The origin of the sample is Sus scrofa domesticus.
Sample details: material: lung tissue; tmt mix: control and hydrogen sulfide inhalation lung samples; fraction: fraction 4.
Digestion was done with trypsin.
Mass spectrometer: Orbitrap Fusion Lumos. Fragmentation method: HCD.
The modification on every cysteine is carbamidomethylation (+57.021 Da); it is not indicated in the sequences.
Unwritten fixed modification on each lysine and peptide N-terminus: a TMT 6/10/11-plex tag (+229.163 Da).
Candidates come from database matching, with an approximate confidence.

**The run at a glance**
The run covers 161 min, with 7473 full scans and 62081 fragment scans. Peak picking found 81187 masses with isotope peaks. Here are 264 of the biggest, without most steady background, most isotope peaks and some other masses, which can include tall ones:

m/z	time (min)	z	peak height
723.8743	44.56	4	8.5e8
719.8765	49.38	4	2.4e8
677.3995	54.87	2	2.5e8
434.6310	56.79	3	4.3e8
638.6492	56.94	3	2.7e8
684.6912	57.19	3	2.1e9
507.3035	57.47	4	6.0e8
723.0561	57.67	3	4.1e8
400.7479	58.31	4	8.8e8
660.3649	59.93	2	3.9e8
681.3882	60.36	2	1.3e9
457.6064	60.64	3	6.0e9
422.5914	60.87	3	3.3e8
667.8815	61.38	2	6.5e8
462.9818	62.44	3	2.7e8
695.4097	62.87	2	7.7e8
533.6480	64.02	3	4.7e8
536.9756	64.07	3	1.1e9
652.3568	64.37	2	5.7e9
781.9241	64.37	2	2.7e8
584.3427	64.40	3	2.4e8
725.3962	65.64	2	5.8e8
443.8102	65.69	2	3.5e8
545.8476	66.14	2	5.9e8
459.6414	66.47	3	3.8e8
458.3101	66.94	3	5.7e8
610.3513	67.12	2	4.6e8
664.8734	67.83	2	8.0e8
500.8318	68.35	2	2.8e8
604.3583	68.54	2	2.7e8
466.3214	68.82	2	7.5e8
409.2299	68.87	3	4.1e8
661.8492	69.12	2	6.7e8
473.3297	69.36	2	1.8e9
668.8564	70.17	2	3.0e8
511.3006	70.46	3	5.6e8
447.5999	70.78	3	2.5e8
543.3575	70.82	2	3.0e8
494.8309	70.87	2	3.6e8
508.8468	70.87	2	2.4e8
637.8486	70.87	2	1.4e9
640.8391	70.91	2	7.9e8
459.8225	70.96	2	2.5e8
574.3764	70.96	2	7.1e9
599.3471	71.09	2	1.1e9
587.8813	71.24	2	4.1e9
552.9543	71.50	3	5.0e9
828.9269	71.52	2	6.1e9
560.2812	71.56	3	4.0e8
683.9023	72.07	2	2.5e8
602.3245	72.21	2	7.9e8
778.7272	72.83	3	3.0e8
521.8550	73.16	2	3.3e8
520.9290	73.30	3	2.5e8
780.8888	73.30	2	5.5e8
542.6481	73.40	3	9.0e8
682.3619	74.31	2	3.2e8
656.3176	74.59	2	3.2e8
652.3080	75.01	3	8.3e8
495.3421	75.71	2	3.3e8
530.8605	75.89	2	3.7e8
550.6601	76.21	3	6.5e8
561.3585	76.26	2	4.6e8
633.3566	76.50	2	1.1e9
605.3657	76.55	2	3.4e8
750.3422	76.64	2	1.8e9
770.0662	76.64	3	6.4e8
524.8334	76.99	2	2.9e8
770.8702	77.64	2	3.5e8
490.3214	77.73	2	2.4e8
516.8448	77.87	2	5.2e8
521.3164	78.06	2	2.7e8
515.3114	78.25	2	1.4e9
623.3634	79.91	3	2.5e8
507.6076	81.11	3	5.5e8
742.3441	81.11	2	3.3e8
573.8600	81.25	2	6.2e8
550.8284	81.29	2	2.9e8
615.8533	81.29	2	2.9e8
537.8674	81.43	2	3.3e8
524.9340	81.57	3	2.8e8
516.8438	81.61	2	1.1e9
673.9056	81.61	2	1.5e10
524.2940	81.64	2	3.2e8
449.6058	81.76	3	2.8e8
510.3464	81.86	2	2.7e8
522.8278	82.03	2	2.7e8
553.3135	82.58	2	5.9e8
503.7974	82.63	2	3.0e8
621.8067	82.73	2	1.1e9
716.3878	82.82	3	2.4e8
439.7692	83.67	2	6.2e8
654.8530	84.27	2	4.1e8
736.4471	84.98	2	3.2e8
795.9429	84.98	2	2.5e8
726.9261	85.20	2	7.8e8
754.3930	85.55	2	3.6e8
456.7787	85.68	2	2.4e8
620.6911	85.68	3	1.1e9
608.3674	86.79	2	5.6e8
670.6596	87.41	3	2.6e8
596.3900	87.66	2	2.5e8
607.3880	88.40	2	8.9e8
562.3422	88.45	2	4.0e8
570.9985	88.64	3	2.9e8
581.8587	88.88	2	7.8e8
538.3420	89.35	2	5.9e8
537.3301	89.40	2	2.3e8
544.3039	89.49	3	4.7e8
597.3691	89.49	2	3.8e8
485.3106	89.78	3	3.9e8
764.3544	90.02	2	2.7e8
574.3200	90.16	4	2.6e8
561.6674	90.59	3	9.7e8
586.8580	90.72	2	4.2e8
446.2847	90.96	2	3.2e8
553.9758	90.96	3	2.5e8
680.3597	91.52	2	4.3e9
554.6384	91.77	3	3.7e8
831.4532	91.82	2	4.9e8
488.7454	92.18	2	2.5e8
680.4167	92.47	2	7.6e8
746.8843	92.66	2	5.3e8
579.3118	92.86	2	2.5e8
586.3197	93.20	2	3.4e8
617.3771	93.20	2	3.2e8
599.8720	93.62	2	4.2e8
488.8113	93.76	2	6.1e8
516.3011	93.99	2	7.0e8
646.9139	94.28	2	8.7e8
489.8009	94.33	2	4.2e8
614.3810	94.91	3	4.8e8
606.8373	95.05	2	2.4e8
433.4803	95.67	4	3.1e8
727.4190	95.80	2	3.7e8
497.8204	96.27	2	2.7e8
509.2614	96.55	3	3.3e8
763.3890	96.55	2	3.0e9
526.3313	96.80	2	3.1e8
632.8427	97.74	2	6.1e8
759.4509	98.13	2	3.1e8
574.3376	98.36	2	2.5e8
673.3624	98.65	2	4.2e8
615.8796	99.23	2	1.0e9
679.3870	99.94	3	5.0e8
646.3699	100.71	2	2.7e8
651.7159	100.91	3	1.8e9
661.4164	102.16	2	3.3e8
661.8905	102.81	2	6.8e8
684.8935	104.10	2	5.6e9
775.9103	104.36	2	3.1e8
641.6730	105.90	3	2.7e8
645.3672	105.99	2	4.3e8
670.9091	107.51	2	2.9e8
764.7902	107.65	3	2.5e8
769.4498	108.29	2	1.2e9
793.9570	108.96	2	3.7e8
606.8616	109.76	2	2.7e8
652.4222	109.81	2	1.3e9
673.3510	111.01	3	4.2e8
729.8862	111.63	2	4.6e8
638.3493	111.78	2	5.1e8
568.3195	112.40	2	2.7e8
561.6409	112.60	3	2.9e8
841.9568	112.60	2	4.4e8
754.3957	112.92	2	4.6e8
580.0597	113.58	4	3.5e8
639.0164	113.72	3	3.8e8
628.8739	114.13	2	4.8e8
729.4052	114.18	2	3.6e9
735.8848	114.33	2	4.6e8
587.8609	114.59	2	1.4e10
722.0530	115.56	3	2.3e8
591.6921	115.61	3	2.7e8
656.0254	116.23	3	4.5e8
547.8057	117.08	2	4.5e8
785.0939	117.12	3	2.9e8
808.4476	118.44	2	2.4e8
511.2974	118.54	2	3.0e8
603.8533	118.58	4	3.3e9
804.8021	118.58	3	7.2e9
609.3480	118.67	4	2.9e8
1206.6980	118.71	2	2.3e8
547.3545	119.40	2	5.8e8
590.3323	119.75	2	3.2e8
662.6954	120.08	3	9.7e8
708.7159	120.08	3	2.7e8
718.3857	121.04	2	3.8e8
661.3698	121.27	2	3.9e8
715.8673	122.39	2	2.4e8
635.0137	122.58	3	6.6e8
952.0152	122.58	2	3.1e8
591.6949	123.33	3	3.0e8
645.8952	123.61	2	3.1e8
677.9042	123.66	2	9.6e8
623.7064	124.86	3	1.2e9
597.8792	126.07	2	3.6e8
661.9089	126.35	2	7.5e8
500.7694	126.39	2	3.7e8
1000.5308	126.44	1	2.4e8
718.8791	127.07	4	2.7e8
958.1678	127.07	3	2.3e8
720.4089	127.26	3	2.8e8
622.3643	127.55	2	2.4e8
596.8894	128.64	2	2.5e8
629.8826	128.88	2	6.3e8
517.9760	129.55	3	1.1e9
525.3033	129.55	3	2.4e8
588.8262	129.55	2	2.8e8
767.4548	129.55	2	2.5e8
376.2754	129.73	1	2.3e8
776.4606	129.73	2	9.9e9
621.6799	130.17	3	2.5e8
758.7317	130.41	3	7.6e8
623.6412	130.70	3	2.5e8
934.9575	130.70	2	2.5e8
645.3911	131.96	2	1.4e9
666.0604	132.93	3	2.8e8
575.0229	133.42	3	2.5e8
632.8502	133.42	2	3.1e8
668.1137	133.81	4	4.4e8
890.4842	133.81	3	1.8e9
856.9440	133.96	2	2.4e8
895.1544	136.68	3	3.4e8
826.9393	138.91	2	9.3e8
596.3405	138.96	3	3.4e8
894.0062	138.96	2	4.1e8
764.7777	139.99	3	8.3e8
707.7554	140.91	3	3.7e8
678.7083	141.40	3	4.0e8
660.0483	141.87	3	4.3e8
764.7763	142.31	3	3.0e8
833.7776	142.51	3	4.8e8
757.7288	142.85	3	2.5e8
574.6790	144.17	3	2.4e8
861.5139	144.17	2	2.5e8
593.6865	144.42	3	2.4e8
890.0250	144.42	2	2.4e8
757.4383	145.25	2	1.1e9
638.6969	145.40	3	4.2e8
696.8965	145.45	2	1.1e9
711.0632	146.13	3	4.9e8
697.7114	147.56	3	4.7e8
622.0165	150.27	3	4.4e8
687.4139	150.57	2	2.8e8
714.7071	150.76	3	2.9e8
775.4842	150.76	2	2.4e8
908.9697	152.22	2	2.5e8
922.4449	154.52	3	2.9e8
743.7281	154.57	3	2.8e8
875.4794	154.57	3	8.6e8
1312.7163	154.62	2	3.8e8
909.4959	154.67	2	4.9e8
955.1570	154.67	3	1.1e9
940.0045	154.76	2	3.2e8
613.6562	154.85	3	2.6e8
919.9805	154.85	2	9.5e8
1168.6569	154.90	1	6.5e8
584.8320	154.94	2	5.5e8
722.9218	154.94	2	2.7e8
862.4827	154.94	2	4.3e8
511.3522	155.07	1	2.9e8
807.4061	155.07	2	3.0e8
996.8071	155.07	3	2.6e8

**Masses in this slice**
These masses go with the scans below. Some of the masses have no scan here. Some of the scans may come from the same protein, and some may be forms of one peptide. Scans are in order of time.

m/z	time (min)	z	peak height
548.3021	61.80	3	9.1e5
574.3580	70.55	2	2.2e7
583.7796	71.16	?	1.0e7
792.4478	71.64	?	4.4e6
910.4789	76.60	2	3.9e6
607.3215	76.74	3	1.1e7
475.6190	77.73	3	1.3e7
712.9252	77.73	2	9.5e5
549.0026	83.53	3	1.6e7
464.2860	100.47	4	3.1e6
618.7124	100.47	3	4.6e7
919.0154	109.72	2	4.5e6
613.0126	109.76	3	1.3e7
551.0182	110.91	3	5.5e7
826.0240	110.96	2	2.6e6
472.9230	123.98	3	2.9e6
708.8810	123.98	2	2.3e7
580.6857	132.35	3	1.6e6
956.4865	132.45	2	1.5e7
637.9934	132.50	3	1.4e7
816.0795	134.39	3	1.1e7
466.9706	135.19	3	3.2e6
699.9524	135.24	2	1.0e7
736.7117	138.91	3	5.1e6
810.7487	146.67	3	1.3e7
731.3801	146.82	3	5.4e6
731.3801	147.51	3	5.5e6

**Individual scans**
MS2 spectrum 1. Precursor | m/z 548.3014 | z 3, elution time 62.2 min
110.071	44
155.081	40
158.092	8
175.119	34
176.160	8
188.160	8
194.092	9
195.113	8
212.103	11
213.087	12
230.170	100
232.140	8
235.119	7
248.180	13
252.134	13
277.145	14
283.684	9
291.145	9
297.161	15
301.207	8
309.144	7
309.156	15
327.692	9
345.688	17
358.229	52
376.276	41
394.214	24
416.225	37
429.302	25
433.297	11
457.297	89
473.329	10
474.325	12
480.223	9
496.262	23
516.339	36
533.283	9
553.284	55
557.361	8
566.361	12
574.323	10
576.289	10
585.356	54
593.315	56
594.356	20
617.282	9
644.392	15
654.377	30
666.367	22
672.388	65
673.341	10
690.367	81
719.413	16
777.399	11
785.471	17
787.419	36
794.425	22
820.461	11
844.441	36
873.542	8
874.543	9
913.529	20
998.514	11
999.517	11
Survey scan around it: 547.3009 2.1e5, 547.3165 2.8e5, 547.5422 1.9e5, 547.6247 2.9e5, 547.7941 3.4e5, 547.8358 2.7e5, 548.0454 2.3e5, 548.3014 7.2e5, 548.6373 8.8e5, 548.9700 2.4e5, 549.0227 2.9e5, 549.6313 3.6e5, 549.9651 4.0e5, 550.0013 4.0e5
Matched peaks:
mz,ion
110.071,immonium H
158.092,y1-NH3
175.119,y1
212.103,y3++
230.170,tag ion
277.145,y5-CH4SO++
301.207,b1
309.144,y5++
358.229,b2
416.225,y4-CH4SO
429.302,a3
457.297,b3
480.223,y4
553.284,y5-CH4SO
557.361,a4
585.356,b4
617.282,y5
644.392,a5
654.377,b5-H2O
666.367,y6-CH4SO
672.388,b5
785.471,b6
794.425,y7-CH4SO
913.529,b7
Potential peptides:
1) AGVQSIQIHGTM(ox)R (99%)

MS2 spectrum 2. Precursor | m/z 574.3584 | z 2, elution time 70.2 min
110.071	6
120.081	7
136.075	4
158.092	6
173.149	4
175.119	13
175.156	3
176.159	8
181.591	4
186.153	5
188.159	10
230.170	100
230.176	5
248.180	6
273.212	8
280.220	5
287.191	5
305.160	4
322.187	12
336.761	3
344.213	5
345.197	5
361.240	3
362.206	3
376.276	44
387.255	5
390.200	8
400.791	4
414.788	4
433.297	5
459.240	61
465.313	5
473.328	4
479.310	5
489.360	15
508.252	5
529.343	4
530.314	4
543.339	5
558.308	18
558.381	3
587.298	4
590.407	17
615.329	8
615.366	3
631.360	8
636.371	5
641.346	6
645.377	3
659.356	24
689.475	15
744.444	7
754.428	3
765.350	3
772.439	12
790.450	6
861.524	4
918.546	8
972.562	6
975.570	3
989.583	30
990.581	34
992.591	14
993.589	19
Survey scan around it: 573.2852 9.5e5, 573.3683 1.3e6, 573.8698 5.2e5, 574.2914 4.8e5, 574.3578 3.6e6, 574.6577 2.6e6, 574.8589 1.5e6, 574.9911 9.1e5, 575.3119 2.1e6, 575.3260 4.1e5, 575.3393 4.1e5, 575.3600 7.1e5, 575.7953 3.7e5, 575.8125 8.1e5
Matched peaks:
mz,ion
230.170,tag ion
287.191,b1
344.213,b2
376.276,y1
459.240,b3
489.360,y2
530.314,a4
558.308,b4
590.407,y3
631.360,a5
641.346,b5-H2O
659.356,b5
689.475,y4
744.444,a6
754.428,b6-H2O
772.439,b6
861.524,y6
Potential peptides:
1) GGDVTLK (99%)

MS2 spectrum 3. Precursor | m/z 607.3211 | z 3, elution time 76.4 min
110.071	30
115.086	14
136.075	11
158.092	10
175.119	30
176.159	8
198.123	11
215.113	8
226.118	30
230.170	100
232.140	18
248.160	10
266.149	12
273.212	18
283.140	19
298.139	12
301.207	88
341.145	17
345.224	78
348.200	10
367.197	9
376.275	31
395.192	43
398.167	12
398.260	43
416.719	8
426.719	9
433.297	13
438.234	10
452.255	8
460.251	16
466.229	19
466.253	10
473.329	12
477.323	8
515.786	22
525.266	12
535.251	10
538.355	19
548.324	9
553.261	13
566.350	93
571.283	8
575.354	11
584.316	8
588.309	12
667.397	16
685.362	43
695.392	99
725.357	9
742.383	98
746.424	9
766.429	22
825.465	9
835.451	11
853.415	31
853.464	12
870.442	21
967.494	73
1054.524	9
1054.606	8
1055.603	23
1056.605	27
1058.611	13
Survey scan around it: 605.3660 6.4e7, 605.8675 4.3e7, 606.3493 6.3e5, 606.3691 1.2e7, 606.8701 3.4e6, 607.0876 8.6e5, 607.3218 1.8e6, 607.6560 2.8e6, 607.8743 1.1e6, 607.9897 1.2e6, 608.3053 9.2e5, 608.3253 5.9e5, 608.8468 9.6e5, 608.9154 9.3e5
Matched peaks:
mz,ion
158.092,y1-NH3
175.119,y1
198.123,int PQ-CO
215.113,y2-NH3
226.118,int PQ
230.170,tag ion
232.140,y2
266.149,int PPA
273.212,a1
283.140,int PQG
298.139,int PAE
301.207,b1
341.145,int PQD
345.224,y3
395.192,int PPAE
398.167,int GPQD
398.260,b2
426.719,y8-H2O++
460.251,y4
466.229,int PPAEA
538.355,a4
553.261,int PPAEAS
566.350,b4
571.283,y5-NH3
588.309,y5
667.397,a5
685.362,y6
695.392,b5
725.357,y7-NH3
742.383,y7
766.429,b6
825.465,a7
835.451,b7-H2O
853.415,y8-NH3
853.464,b7
870.442,y8
967.494,y9
1054.524,y10
Potential peptides:
1) APPAEASPQGPQDLGR (99%)

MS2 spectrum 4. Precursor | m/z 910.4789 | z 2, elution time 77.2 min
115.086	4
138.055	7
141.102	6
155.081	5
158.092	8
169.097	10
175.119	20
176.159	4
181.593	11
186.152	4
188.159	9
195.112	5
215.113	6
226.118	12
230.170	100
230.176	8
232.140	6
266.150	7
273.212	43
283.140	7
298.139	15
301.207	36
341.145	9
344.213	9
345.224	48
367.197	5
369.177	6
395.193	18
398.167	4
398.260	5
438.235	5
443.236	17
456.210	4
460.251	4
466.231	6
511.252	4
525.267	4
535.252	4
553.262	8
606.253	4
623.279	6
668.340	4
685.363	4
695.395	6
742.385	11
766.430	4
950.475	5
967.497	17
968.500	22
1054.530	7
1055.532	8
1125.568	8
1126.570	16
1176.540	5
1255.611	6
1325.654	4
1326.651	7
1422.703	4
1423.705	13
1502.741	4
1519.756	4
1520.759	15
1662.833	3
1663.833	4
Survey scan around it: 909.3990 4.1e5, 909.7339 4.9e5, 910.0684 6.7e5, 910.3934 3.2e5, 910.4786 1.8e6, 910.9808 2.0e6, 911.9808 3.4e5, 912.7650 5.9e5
Same neutral mass as scan 3, in a different charge state. Shared peaks include that scan's y1, y2, y3, y4, y6, y7, y9 and y10.
Matched peaks:
mz,ion
158.092,y1-NH3
175.119,y1
215.113,y2-NH3
230.170,tag ion
232.140,y2
266.150,int PPA
273.212,a1
283.140,int PQG
298.139,int PAE
301.207,b1
341.145,int PQD
345.224,y3
369.177,int PAEA
395.193,int PPAE
398.167,int GPQD
398.260,b2
456.210,int PAEAS
460.251,y4
466.231,int PPAEA
511.252,int PQDLG
553.262,int PPAEAS
623.279,int PQGPQD
668.340,y6-NH3
685.363,y6
695.395,b5
742.385,y7
766.430,b6
950.475,y9-NH3
967.497,y9
1054.530,y10
1055.532,y10 13C
1125.568,y11
1325.654,y13
1422.703,y14
1502.741,y15-NH3
1519.756,y15
Potential peptides:
1) APPAEASPQGPQDLGR (99%)

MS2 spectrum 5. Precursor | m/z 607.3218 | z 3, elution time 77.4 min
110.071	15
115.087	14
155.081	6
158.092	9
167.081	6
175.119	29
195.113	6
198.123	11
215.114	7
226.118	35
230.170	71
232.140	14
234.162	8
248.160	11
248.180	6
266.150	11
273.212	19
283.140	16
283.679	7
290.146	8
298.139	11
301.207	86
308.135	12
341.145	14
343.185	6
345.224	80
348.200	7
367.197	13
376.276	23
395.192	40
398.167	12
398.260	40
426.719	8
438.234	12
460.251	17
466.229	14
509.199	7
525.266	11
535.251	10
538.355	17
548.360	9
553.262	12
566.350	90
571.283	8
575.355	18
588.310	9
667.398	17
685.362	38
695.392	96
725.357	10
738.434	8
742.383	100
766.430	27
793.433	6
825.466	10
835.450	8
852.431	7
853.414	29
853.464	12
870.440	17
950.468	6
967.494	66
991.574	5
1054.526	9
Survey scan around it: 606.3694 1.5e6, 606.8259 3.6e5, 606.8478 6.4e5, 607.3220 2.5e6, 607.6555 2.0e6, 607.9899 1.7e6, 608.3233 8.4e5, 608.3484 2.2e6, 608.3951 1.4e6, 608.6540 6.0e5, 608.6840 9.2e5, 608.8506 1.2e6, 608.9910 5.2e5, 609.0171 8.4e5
The same neutral mass as scan 4, in a different charge state and at about the same time. Recurring here: scan 4's y1, y2, y3, y4, y6, y7, y9 and y10.
Matched peaks:
mz,ion
155.081,int GP
158.092,y1-NH3
175.119,y1
195.113,int PP
198.123,int PQ-CO
215.114,y2-NH3
226.118,int PQ
230.170,tag ion
232.140,y2
266.150,int PPA
273.212,a1
283.140,int PQG
298.139,int PAE
301.207,b1
341.145,int PQD
343.185,y6++
345.224,y3
395.192,int PPAE
398.167,int GPQD
398.260,b2
426.719,y8-H2O++
460.251,y4
466.229,int PPAEA
538.355,a4
553.262,int PPAEAS
566.350,b4
571.283,y5-NH3
588.310,y5
667.398,a5
685.362,y6
695.392,b5
725.357,y7-NH3
738.434,a6
742.383,y7
766.430,b6
825.466,a7
835.450,b7-H2O
852.431,y8-H2O
853.414,y8-NH3
853.464,b7
870.440,y8
950.468,y9-NH3
967.494,y9
1054.526,y10
Potential peptides:
1) APPAEASPQGPQDLGR (99%)

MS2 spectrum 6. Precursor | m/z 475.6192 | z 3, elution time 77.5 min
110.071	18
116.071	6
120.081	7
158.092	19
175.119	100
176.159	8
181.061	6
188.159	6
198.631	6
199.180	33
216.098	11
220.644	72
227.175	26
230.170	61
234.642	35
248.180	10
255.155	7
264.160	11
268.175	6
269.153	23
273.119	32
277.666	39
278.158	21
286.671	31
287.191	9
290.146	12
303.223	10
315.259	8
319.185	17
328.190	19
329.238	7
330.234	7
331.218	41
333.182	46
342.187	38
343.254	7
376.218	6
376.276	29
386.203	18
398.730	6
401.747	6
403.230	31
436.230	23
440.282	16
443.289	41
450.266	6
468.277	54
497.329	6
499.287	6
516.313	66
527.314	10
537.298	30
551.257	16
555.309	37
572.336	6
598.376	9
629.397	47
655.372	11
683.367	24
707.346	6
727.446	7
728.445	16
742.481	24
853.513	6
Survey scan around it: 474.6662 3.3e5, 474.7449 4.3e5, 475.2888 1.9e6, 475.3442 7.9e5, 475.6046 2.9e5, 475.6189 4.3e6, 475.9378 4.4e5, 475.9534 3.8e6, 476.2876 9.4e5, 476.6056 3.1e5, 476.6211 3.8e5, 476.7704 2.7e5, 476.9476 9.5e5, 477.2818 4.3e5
Matched peaks:
mz,ion
110.071,immonium H
158.092,y1-NH3
175.119,y1
199.180,int LI-CO
216.098,int SQ
227.175,int LI
230.170,tag ion
234.642,b2++
269.153,b3-H2O++
273.119,y2-NH3
278.158,b3++
290.146,y2
303.223,a1
331.218,b1
333.182,b4-H2O++
342.187,b4++
386.203,y3-NH3
398.730,b5++
403.230,y3
440.282,a2
450.266,b2-H2O
468.277,b2
499.287,y4-NH3
516.313,y4
527.314,a3
537.298,b3-H2O
555.309,b3
629.397,y5
655.372,a4
683.367,b4
742.481,y6
853.513,y7-NH3
Potential peptides:
1) THSQLIIIDR (99%)

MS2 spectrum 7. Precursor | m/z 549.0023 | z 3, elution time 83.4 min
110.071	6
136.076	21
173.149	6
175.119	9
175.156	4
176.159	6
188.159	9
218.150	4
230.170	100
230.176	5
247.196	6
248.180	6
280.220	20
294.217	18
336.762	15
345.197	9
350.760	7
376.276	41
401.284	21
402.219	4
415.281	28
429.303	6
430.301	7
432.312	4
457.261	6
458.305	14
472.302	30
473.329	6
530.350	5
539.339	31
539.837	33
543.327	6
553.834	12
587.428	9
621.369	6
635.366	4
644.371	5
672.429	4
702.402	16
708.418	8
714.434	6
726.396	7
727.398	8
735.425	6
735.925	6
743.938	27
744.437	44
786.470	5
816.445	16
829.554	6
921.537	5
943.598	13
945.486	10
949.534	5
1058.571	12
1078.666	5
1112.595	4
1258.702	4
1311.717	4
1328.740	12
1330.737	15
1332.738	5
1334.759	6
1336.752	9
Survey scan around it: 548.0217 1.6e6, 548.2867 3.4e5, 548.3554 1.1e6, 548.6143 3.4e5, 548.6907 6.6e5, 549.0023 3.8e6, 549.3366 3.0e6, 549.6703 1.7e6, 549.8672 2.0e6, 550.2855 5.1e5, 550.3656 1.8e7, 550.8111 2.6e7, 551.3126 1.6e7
Matched peaks:
mz,ion
136.076,immonium Y
230.170,tag ion
294.217,b1++
350.760,b2++
376.276,y1
415.281,b3++
472.302,b4++
539.339,y2
543.327,prec-NH3+++
553.834,b5++
587.428,b1
635.366,b6++
702.402,y3
816.445,y4
829.554,b3
943.598,b4
945.486,y5
1058.571,y6
Potential peptides:
1) KLENYYK (99%)

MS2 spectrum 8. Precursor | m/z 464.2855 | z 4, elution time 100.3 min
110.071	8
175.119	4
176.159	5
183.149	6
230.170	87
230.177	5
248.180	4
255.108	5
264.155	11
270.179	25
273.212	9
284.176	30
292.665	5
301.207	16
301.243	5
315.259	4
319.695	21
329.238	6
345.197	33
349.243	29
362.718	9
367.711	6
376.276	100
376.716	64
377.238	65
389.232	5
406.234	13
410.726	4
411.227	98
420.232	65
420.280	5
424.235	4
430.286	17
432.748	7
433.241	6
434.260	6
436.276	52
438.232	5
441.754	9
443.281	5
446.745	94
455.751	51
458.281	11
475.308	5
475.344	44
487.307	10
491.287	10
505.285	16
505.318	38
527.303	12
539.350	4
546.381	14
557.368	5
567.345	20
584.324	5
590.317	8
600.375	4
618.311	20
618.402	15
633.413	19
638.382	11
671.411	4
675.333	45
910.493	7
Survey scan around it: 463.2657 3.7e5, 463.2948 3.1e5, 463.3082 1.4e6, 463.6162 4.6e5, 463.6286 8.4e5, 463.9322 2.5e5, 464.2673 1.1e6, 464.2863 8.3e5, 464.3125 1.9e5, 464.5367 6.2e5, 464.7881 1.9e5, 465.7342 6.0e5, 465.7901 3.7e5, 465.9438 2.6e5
Matched peaks:
mz,ion
110.071,immonium H
230.170,tag ion
270.179,int AVV
284.176,b3++
315.259,a1
319.695,b4++
367.711,b5-H2O++
376.276,y1
376.716,b5++
411.227,b6-H2O++
420.232,b6++
430.286,b2
446.745,b7-H2O++
455.751,b7++
475.344,y2
505.285,b8++
539.350,a3
546.381,y3
567.345,b3
633.413,y4
638.382,b4
910.493,b7
Potential peptides:
1) LSHANSAVVLSAVK (99%)

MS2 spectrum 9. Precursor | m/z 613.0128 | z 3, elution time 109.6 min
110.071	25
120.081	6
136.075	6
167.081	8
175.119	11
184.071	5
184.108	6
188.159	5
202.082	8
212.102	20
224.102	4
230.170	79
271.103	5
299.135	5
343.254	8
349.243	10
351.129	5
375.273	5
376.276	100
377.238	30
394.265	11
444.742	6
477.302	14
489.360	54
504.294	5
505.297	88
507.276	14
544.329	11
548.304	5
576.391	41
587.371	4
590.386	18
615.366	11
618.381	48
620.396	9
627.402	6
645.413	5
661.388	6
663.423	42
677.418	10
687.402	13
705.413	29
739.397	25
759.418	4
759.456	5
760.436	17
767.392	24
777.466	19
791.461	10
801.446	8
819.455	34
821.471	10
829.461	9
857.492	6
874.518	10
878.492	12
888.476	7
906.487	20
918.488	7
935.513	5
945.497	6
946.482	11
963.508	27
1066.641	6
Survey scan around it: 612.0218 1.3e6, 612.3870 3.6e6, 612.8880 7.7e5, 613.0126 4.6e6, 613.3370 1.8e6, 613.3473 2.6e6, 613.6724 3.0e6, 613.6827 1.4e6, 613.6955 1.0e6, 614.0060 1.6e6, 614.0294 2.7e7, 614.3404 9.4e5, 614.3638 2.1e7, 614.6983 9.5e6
Matched peaks:
mz,ion
120.081,immonium F
184.071,int SN-H2O
184.108,int PN-CO
202.082,int SN
212.102,int PN
230.170,tag ion
299.135,int PNS
349.243,a1
376.276,y1
377.238,b1
477.302,a2
489.360,y2
505.297,b2
576.391,y3
590.386,a3
618.381,b3
645.413,y4-H2O
663.423,y4
677.418,a4
687.402,b4-H2O
705.413,b4
759.456,y5-H2O
760.436,y5-NH3
777.466,y5
791.461,a5
801.446,b5-H2O
819.455,b5
857.492,y6-NH3
874.518,y6
878.492,a6
888.476,b6-H2O
906.487,b6
935.513,a7
945.497,b7-H2O
946.482,b7-NH3
963.508,b7
Potential peptides:
1) FQLSNSGPNSSLK (99%)

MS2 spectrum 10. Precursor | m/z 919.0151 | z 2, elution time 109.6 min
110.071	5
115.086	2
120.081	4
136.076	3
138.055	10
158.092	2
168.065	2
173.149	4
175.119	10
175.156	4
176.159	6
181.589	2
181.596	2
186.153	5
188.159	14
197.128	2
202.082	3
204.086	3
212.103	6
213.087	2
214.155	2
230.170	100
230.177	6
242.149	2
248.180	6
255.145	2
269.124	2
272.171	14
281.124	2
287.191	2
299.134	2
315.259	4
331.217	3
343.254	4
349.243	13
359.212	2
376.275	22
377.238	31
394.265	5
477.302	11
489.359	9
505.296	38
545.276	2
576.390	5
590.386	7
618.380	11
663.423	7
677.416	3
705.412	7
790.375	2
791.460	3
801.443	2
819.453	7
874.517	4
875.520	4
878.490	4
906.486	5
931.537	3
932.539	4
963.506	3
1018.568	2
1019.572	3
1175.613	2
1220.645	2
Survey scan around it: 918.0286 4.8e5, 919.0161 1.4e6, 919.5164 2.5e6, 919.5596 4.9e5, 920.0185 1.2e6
Same neutral mass as scan 9, at another charge and at about the same time. Recurring here: scan 9's b5, b6, b7, y1, y2, y3, y4 and y6.
Matched peaks:
mz,ion
120.081,immonium F
202.082,int SN
212.103,int PN
214.155,int QL-CO
230.170,tag ion
242.149,int QL
269.124,int GPN
281.124,int PNS-H2O
299.134,int PNS
349.243,a1
376.275,y1
377.238,b1
477.302,a2
489.359,y2
505.296,b2
576.390,y3
590.386,a3
618.380,b3
663.423,y4
677.416,a4
705.412,b4
791.460,a5
801.443,b5-H2O
819.453,b5
874.517,y6
875.520,y6 13C
878.490,a6
906.486,b6
931.537,y7
963.506,b7
1018.568,y8
Potential peptides:
1) FQLSNSGPNSSLK (99%)

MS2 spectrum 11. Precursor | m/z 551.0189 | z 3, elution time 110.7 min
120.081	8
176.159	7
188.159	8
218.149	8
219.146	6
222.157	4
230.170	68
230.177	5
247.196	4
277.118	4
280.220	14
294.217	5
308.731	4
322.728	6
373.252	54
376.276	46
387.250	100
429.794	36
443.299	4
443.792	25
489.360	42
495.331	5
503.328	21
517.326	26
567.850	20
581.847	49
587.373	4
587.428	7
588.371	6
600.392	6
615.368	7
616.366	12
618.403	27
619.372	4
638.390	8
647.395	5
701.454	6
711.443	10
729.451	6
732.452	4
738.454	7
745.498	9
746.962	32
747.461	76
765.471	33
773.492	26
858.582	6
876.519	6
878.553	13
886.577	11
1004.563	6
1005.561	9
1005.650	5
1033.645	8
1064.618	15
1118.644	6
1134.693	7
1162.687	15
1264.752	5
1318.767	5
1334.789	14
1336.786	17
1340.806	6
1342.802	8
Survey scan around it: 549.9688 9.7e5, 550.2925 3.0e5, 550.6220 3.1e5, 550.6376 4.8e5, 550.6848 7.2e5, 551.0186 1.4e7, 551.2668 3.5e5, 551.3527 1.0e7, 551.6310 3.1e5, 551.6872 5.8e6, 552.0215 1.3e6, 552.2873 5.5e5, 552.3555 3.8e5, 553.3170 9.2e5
Matched peaks:
mz,ion
120.081,immonium F
230.170,tag ion
277.118,int FE
294.217,b1++
322.728,b2++
376.276,y1
387.250,b3++
443.792,b4++
489.360,y2
517.326,b5++
581.847,b6++
587.428,b1
600.392,y3-H2O
618.403,y3
638.390,b7++
745.498,a3
747.461,y4-H2O
765.471,y4
773.492,b3
858.582,a4
878.553,y5
886.577,b4
1005.650,a5
1033.645,b5
1064.618,y7
1134.693,a6
1162.687,b6
Potential peptides:
1) KGEIFELK (99%)

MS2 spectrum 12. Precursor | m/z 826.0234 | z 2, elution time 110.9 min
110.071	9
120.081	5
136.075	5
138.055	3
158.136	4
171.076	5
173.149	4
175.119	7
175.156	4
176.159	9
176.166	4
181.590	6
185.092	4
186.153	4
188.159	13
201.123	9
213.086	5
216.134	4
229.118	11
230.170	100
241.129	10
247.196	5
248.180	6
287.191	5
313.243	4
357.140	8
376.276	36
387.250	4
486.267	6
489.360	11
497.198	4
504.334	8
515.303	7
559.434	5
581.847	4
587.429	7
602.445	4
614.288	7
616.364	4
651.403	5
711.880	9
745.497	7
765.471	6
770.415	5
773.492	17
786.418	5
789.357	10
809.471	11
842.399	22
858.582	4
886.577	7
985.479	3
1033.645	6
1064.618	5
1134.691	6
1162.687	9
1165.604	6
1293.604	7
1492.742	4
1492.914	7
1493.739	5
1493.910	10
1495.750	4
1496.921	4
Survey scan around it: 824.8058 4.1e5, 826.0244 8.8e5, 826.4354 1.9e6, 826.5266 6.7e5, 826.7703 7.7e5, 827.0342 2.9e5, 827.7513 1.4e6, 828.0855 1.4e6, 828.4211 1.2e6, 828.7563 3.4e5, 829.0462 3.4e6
The same neutral mass as scan 11, in a different charge state and at about the same time. The peaks in common include scan 11's b4, b5, b6, b6++, y1, y2, y4 and y7.
Matched peaks:
mz,ion
120.081,immonium F
230.170,tag ion
376.276,y1
489.360,y2
559.434,a1
581.847,b6++
587.429,b1
745.497,a3
765.471,y4
773.492,b3
858.582,a4
886.577,b4
1033.645,b5
1064.618,y7
1134.691,a6
1162.687,b6
Potential peptides:
1) KGEIFELK (99%)

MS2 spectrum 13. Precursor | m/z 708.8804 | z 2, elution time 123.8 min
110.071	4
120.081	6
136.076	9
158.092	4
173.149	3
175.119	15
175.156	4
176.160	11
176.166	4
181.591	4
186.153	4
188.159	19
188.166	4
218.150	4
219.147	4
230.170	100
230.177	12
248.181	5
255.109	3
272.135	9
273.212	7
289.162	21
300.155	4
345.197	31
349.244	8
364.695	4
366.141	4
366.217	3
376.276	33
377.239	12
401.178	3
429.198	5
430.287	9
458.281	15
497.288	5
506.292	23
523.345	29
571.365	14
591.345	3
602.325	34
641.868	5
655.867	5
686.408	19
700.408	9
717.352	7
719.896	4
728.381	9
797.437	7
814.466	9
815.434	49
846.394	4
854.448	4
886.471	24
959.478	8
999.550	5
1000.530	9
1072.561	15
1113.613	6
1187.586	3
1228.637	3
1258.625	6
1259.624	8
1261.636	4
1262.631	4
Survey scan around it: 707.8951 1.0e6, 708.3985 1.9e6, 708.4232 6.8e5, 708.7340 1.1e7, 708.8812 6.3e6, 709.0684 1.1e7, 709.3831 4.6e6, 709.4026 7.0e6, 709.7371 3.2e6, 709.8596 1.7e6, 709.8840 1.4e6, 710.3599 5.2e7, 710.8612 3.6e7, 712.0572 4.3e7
Matched peaks:
mz,ion
158.092,y1-NH3
175.119,y1
230.170,tag ion
272.135,y2-NH3
289.162,y2
300.155,int DAI
345.197,b1
401.178,y3-NH3
429.198,int LEDA
430.287,a2
458.281,b2
571.365,b3
602.325,y5
700.408,b4
717.352,y6
815.434,b5
846.394,y7
886.471,b6
959.478,y8
999.550,b7
1072.561,y9
Potential peptides:
1) DILEDAIENR (99%)

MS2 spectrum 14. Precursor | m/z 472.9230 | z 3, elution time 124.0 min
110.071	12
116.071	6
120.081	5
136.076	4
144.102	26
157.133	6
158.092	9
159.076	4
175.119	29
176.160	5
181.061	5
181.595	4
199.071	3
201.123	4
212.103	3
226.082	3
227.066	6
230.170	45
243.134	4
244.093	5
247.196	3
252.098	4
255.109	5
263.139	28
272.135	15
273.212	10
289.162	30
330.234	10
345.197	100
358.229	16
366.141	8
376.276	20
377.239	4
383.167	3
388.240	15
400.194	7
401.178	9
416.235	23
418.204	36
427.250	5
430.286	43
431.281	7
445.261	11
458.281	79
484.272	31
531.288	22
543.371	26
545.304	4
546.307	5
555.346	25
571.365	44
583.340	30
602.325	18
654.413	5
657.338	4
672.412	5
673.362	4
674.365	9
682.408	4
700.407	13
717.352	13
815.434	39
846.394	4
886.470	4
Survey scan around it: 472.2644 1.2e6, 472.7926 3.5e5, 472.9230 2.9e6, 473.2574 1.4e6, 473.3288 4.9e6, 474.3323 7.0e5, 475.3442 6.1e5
Same neutral mass as scan 13, in a different charge state and at about the same time. Recurring here: scan 13's b4, b5, b6, y1, y2, y5, y6 and y7.
Matched peaks:
mz,ion
158.092,y1-NH3
175.119,y1
226.082,int EN-H2O
230.170,tag ion
243.134,int LE
244.093,int EN
272.135,y2-NH3
289.162,y2
345.197,b1
400.194,y3-H2O
401.178,y3-NH3
418.204,y3
430.286,a2
458.281,b2
531.288,y4
543.371,a3
571.365,b3
602.325,y5
672.412,a4
700.407,b4
717.352,y6
815.434,b5
846.394,y7
886.470,b6
Potential peptides:
1) DILEDAIENR (99%)

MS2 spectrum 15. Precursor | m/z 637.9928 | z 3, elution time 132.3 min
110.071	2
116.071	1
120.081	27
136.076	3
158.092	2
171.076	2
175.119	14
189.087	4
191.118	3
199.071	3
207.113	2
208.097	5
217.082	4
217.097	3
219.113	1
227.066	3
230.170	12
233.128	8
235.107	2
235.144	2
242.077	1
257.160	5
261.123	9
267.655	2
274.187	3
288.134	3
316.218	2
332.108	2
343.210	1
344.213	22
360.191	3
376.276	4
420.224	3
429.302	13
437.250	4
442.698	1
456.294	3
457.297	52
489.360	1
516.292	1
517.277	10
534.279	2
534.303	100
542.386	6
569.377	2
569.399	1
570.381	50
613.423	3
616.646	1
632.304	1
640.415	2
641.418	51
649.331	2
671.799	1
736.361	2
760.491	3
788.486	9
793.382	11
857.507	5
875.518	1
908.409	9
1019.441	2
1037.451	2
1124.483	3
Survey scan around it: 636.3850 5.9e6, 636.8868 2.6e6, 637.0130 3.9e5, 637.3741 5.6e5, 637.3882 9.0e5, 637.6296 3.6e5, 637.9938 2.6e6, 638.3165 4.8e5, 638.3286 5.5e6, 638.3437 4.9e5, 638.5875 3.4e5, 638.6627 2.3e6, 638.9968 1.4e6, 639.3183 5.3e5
Matched peaks:
mz,ion
120.081,immonium F
136.076,immonium Y
158.092,y1-NH3
175.119,y1
189.087,int SE-CO
191.118,int AF-CO
199.071,int SE-H2O
207.113,int FS-CO
217.082,int SE
217.097,int FS-H2O
219.113,int AF
230.170,tag ion
233.128,int PY-CO
235.107,int FS
257.160,y2-NH3
261.123,int PY
267.655,y4++
274.187,y2
316.218,a1
332.108,int SED
344.213,b1
360.191,int PYV
420.224,y3-NH3
429.302,a2
437.250,y3
457.297,b2
516.292,y4-H2O
517.277,y4-NH3
534.303,y4
542.386,a3
570.381,b3
613.423,a4
632.304,y5-NH3
641.418,b4
649.331,y5
671.799,y12++
736.361,y6
760.491,a5
788.486,b5
793.382,y7
857.507,b6-H2O
875.518,b6
908.409,y8
1019.441,y9-H2O
1037.451,y9
1124.483,y10
Potential peptides:
1) NLIAFSEDGSDPYVR (99%)

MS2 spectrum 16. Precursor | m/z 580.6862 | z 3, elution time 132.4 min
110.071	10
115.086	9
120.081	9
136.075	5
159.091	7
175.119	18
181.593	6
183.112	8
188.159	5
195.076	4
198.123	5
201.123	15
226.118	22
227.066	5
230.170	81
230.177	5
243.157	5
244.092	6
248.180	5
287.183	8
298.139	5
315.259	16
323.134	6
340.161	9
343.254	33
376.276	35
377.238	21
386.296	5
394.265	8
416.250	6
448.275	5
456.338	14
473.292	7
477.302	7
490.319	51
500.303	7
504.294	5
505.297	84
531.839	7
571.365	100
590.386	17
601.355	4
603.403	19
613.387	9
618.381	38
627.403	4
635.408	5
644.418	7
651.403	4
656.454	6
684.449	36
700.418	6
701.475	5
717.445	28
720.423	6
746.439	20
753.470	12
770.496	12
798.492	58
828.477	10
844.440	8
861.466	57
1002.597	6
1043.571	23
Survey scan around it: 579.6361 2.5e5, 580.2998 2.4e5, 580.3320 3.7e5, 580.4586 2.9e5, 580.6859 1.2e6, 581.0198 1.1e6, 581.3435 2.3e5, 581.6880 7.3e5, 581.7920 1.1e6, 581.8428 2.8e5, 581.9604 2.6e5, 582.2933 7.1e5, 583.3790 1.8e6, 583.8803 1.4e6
Matched peaks:
mz,ion
230.170,tag ion
315.259,a1
340.161,int NPQ
343.254,b1
376.276,y1
456.338,b2
473.292,y2-NH3
490.319,y2
571.365,b3
603.403,y3
656.454,a4
684.449,b4
700.418,y4-NH3
717.445,y4
770.496,a5
798.492,b5
828.477,y5-NH3
Potential peptides:
1) LLDLNPQNINK (99%)

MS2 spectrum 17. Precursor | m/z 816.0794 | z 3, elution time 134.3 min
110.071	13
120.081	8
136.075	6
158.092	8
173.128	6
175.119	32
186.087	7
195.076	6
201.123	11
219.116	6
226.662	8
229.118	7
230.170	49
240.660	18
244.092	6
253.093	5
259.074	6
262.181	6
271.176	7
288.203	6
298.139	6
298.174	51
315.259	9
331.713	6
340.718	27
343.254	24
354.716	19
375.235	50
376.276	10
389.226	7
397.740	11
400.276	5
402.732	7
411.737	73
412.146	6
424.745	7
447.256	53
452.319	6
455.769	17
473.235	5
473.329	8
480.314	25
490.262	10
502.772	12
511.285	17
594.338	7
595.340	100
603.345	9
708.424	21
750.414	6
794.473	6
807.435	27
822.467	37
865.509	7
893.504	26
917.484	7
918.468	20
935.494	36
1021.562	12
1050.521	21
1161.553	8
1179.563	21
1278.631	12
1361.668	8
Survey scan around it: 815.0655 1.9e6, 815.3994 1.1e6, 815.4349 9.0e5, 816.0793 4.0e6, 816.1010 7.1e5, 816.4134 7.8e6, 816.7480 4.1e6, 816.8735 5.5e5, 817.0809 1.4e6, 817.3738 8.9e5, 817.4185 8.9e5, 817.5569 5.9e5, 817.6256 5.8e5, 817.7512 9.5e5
Matched peaks:
mz,ion
110.071,immonium H
120.081,immonium F
158.092,y1-NH3
173.128,int SL-CO
175.119,y1
186.087,int NA
201.123,int SL
229.118,int DI
230.170,tag ion
240.660,b2++
244.092,int DQ
253.093,int HD
271.176,y2-NH3
288.203,y2
298.174,b3++
315.259,a1
343.254,b1
354.716,b4++
375.235,y3
402.732,b5-H2O++
411.737,b5++
447.256,b6++
452.319,a2
473.235,y4-NH3
480.314,b2
490.262,y4
502.772,b7-NH3++
511.285,b7++
595.340,b3
603.345,y5
708.424,b4
750.414,y6
794.473,a5
807.435,y7
822.467,b5
865.509,a6
893.504,b6
917.484,y8-H2O
918.468,y8-NH3
935.494,y8
1021.562,b7
1050.521,y9
1161.553,y10-H2O
1179.563,y10
1278.631,y11
1361.668,y12-CH4SO
Potential peptides:
1) LHDINAQM(ox)VEDQGFLDSLR (99%)

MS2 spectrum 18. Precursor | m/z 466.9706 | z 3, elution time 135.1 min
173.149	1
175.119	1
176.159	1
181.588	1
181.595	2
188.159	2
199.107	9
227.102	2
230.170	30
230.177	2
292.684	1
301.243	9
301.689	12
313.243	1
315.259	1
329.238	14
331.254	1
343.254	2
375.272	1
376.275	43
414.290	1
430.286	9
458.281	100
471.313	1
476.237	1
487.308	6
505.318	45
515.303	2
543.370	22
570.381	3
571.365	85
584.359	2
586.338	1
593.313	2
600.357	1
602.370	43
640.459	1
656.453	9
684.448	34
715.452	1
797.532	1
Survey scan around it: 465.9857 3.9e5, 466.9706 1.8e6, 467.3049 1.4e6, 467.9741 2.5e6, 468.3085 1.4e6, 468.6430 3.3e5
Matched peaks:
mz,ion
199.107,int PE-CO
227.102,int PE
230.170,tag ion
292.684,y3-H2O++
301.243,a1
301.689,y3++
329.238,b1
376.275,y1
430.286,a2
458.281,b2
471.313,y6++
487.308,y2-H2O
505.318,y2
543.370,a3
571.365,b3
584.359,y3-H2O
602.370,y3
656.453,a4
684.448,b4
715.452,y4
797.532,b5
Potential peptides:
1) VELLLPEK (95%)

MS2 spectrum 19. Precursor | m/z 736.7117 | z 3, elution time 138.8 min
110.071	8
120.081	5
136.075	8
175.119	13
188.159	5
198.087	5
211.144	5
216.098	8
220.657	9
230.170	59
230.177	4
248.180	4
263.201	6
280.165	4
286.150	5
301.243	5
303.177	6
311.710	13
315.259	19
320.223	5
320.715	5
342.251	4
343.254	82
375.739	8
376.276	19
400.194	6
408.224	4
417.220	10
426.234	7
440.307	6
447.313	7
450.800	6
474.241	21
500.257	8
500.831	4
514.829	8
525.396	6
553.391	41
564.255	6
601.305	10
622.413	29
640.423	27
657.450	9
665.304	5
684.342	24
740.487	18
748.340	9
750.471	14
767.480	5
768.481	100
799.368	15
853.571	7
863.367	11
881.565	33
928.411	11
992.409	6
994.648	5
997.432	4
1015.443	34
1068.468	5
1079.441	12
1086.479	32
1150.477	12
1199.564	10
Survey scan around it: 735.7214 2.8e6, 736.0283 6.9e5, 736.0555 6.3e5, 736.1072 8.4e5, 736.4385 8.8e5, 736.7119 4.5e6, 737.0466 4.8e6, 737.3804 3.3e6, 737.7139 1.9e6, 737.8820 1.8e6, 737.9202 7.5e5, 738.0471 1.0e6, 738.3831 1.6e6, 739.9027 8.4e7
Matched peaks:
mz,ion
175.119,y1
198.087,int SQ-H2O
211.144,int PL
216.098,int SQ
230.170,tag ion
286.150,y2-NH3
303.177,y2
315.259,a1
343.254,b1
400.194,y3-NH3
417.220,y3
426.234,int PLSQ
440.307,b2
500.257,y4-CH4SO
525.396,a3
553.391,b3
564.255,y4
601.305,y5-CH4SO
622.413,b4-H2O
640.423,b4
665.304,y5
740.487,a5
748.340,y6-CH4SO
750.471,b5-H2O
768.481,b5
853.571,a6
863.367,y7-CH4SO
881.565,b6
992.409,y8-CH4SO
994.648,b7
1079.441,y9-CH4SO
1150.477,y10-CH4SO
Potential peptides:
1) IPLSQLLASEDM(ox)TM(ox)NQR (99%)

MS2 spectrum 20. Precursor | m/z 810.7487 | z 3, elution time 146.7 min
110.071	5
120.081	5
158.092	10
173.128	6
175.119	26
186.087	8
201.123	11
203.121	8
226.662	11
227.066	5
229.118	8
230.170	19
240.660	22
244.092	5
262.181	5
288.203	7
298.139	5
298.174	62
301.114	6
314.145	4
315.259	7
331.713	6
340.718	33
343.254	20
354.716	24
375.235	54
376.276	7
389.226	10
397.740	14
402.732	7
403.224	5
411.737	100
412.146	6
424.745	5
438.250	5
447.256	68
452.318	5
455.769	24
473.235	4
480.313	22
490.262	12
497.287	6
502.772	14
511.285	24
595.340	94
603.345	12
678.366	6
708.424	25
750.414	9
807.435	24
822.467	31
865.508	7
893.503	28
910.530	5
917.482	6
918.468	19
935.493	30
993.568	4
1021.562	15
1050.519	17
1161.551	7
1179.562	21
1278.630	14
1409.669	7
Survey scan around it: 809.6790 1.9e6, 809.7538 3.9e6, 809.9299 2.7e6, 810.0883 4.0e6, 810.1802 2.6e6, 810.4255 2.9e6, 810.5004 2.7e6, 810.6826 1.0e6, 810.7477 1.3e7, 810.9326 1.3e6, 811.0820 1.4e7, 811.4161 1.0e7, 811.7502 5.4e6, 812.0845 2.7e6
Relative to scan 17, this peptide measures about 15.99 Da lighter. The peaks in common include that scan's y4, y5, y6, y7, y8, y9, y10 and y11.
Matched peaks:
mz,ion
110.071,immonium H
120.081,immonium F
158.092,y1-NH3
173.128,int SL-CO
175.119,y1
186.087,int NA
201.123,int SL
229.118,int DI
230.170,tag ion
240.660,b2++
244.092,int DQ
288.203,y2
298.174,b3++
301.114,int DQG
314.145,int NAQ
315.259,a1
343.254,b1
354.716,b4++
375.235,y3
402.732,b5-H2O++
403.224,b5-NH3++
411.737,b5++
438.250,b6-H2O++
447.256,b6++
452.318,a2
473.235,y4-NH3
480.313,b2
490.262,y4
502.772,b7-NH3++
511.285,b7++
595.340,b3
603.345,y5
708.424,b4
750.414,y6
807.435,y7
822.467,b5
865.508,a6
893.503,b6
917.482,y8-H2O
935.493,y8
993.568,a7
1021.562,b7
1050.519,y9
1161.551,y10-H2O
1179.562,y10
1278.630,y11
1409.669,y12
Potential peptides:
1) LHDINAQMVEDQGFLDSLR (99%)

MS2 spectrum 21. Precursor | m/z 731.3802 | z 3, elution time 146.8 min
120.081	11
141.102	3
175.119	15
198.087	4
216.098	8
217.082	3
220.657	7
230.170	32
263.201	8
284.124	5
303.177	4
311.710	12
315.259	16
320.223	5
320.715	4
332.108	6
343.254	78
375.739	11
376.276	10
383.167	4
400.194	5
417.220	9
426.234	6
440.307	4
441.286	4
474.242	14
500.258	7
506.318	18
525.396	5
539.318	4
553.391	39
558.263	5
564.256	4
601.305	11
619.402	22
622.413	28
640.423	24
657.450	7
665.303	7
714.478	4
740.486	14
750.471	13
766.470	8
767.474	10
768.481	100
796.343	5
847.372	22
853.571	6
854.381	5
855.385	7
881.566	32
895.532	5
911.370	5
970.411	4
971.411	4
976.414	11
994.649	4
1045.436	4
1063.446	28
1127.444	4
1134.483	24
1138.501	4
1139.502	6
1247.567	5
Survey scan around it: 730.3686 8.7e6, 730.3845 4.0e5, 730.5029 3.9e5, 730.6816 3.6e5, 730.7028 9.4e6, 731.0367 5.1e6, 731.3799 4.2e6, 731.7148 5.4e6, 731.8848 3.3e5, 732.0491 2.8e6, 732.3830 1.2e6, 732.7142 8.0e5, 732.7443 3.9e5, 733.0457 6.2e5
Relative to scan 19, this peptide measures about 15.99 Da lighter. Recurring here: that scan's b5, b6, b7, y1, y2, y3, y4 and y5.
Matched peaks:
mz,ion
175.119,y1
198.087,int SQ-H2O
216.098,int SQ
217.082,int SE
230.170,tag ion
303.177,y2
315.259,a1
332.108,int SED
343.254,b1
400.194,y3-NH3
417.220,y3
426.234,int PLSQ
440.307,b2
500.258,y4-CH4SO
525.396,a3
539.318,int PLSQL
553.391,b3
564.256,y4
601.305,y5-CH4SO
622.413,b4-H2O
640.423,b4
665.303,y5
740.486,a5
750.471,b5-H2O
768.481,b5
796.343,y6
847.372,y7-CH4SO
853.571,a6
881.566,b6
911.370,y7
976.414,y8-CH4SO
994.649,b7
1063.446,y9-CH4SO
1127.444,y9
1134.483,y10-CH4SO
1247.567,y11-CH4SO
Potential peptides:
1) IPLSQLLASEDMTM(ox)NQR (98%)

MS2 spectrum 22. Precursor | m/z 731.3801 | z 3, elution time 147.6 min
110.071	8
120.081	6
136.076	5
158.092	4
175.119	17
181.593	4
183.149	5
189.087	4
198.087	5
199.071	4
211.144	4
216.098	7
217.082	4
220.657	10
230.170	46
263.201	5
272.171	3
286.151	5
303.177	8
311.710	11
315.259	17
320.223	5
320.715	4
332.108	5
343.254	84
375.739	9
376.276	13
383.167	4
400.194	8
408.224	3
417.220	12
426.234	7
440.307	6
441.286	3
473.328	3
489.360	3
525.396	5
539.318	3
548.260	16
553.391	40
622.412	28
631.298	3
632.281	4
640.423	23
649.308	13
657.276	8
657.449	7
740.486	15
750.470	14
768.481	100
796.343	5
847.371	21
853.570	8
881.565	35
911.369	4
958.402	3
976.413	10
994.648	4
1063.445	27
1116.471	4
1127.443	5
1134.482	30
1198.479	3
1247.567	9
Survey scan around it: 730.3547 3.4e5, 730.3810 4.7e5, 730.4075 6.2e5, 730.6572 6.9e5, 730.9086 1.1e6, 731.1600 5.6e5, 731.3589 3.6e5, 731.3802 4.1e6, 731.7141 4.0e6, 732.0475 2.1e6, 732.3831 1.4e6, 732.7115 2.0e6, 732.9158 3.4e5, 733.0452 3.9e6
The same precursor as scan 21. A modification may sit on another residue here, which would move the fragments between the two sites. Recurring here: that scan's b6, b7, y1, y2, y3, y6, y7 and y9.
Matched peaks:
mz,ion
158.092,y1-NH3
175.119,y1
183.149,int PL-CO
189.087,int SE-CO
198.087,int SQ-H2O
199.071,int SE-H2O
211.144,int PL
216.098,int SQ
217.082,int SE
230.170,tag ion
286.151,y2-NH3
303.177,y2
315.259,a1
332.108,int SED
343.254,b1
400.194,y3-NH3
417.220,y3
426.234,int PLSQ
440.307,b2
525.396,a3
539.318,int PLSQL
548.260,y4
553.391,b3
622.412,b4-H2O
631.298,y5-H2O
632.281,y5-NH3
640.423,b4
649.308,y5
740.486,a5
750.470,b5-H2O
768.481,b5
796.343,y6
847.371,y7-CH4SO
853.570,a6
881.565,b6
911.369,y7
976.413,y8-CH4SO
994.648,b7
1063.445,y9-CH4SO
1127.443,y9
1134.482,y10-CH4SO
1198.479,y10
1247.567,y11-CH4SO
Potential peptides:
1) IPLSQLLASEDM(ox)TMNQR (99%)

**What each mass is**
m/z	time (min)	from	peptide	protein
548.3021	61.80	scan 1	AGVQSIQIHGTM(ox)R	ESYT2
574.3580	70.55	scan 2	GGDVTLK	NDRG2
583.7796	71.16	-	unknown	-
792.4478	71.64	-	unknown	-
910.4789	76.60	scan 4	APPAEASPQGPQDLGR	ESYT2
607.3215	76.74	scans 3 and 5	APPAEASPQGPQDLGR	ESYT2
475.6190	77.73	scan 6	THSQLIIIDR	Pre-mRNA processing factor 38B (A0A4X1TH17)
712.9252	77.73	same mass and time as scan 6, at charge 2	THSQLIIIDR	Pre-mRNA processing factor 38B (A0A4X1TH17)
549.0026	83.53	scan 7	KLENYYK	Pre-mRNA processing factor 38B (A0A4X1TH17)
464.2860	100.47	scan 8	LSHANSAVVLSAVK	AP2B1
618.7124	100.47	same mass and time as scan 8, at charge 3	LSHANSAVVLSAVK	AP2B1
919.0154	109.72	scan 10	FQLSNSGPNSSLK	ESYT2
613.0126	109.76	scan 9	FQLSNSGPNSSLK	ESYT2
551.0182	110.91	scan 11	KGEIFELK	AP2B1
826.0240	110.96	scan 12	KGEIFELK	AP2B1
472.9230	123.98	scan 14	DILEDAIENR	Pre-mRNA processing factor 38B (A0A4X1TH17)
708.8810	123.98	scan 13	DILEDAIENR	Pre-mRNA processing factor 38B (A0A4X1TH17)
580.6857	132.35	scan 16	LLDLNPQNINK	AP2B1
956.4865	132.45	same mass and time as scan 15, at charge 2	NLIAFSEDGSDPYVR	ESYT2
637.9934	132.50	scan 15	NLIAFSEDGSDPYVR	ESYT2
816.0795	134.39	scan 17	LHDINAQM(ox)VEDQGFLDSLR	AP2B1
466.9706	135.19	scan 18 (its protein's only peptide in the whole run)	VELLLPEK	MPC2 (rests on one peptide)
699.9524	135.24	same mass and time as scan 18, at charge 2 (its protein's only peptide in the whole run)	VELLLPEK	MPC2 (rests on one peptide)
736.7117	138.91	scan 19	IPLSQLLASEDM(ox)TM(ox)NQR	ESYT2
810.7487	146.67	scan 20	LHDINAQMVEDQGFLDSLR	AP2B1
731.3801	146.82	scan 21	IPLSQLLASEDMTM(ox)NQR	ESYT2
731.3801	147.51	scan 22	IPLSQLLASEDM(ox)TMNQR	ESYT2

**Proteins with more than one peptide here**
- Scans 1, 3, 4, 5, 9, 10, 15, 19, 21 and 22: 5 peptides of Extended synaptotagmin-2 (ESYT2, A0A8D1GIE0). These scans cover residues 207-219, 570-599, 672-687 and 768-782 of its 877 residues.
- Scans 6, 7, 13 and 14: 3 peptides of Pre-mRNA processing factor 38B (A0A4X1TH17). These scans cover residues 493-499, 510-519 and 759-768 of its 872 residues.
- Scans 8, 11, 12, 16, 17 and 20: 4 peptides of AP complex subunit beta (AP2B1, A0A8D0XCT8). These scans cover residues 12-19, 148-166, 196-206 and 248-261 of its 937 residues.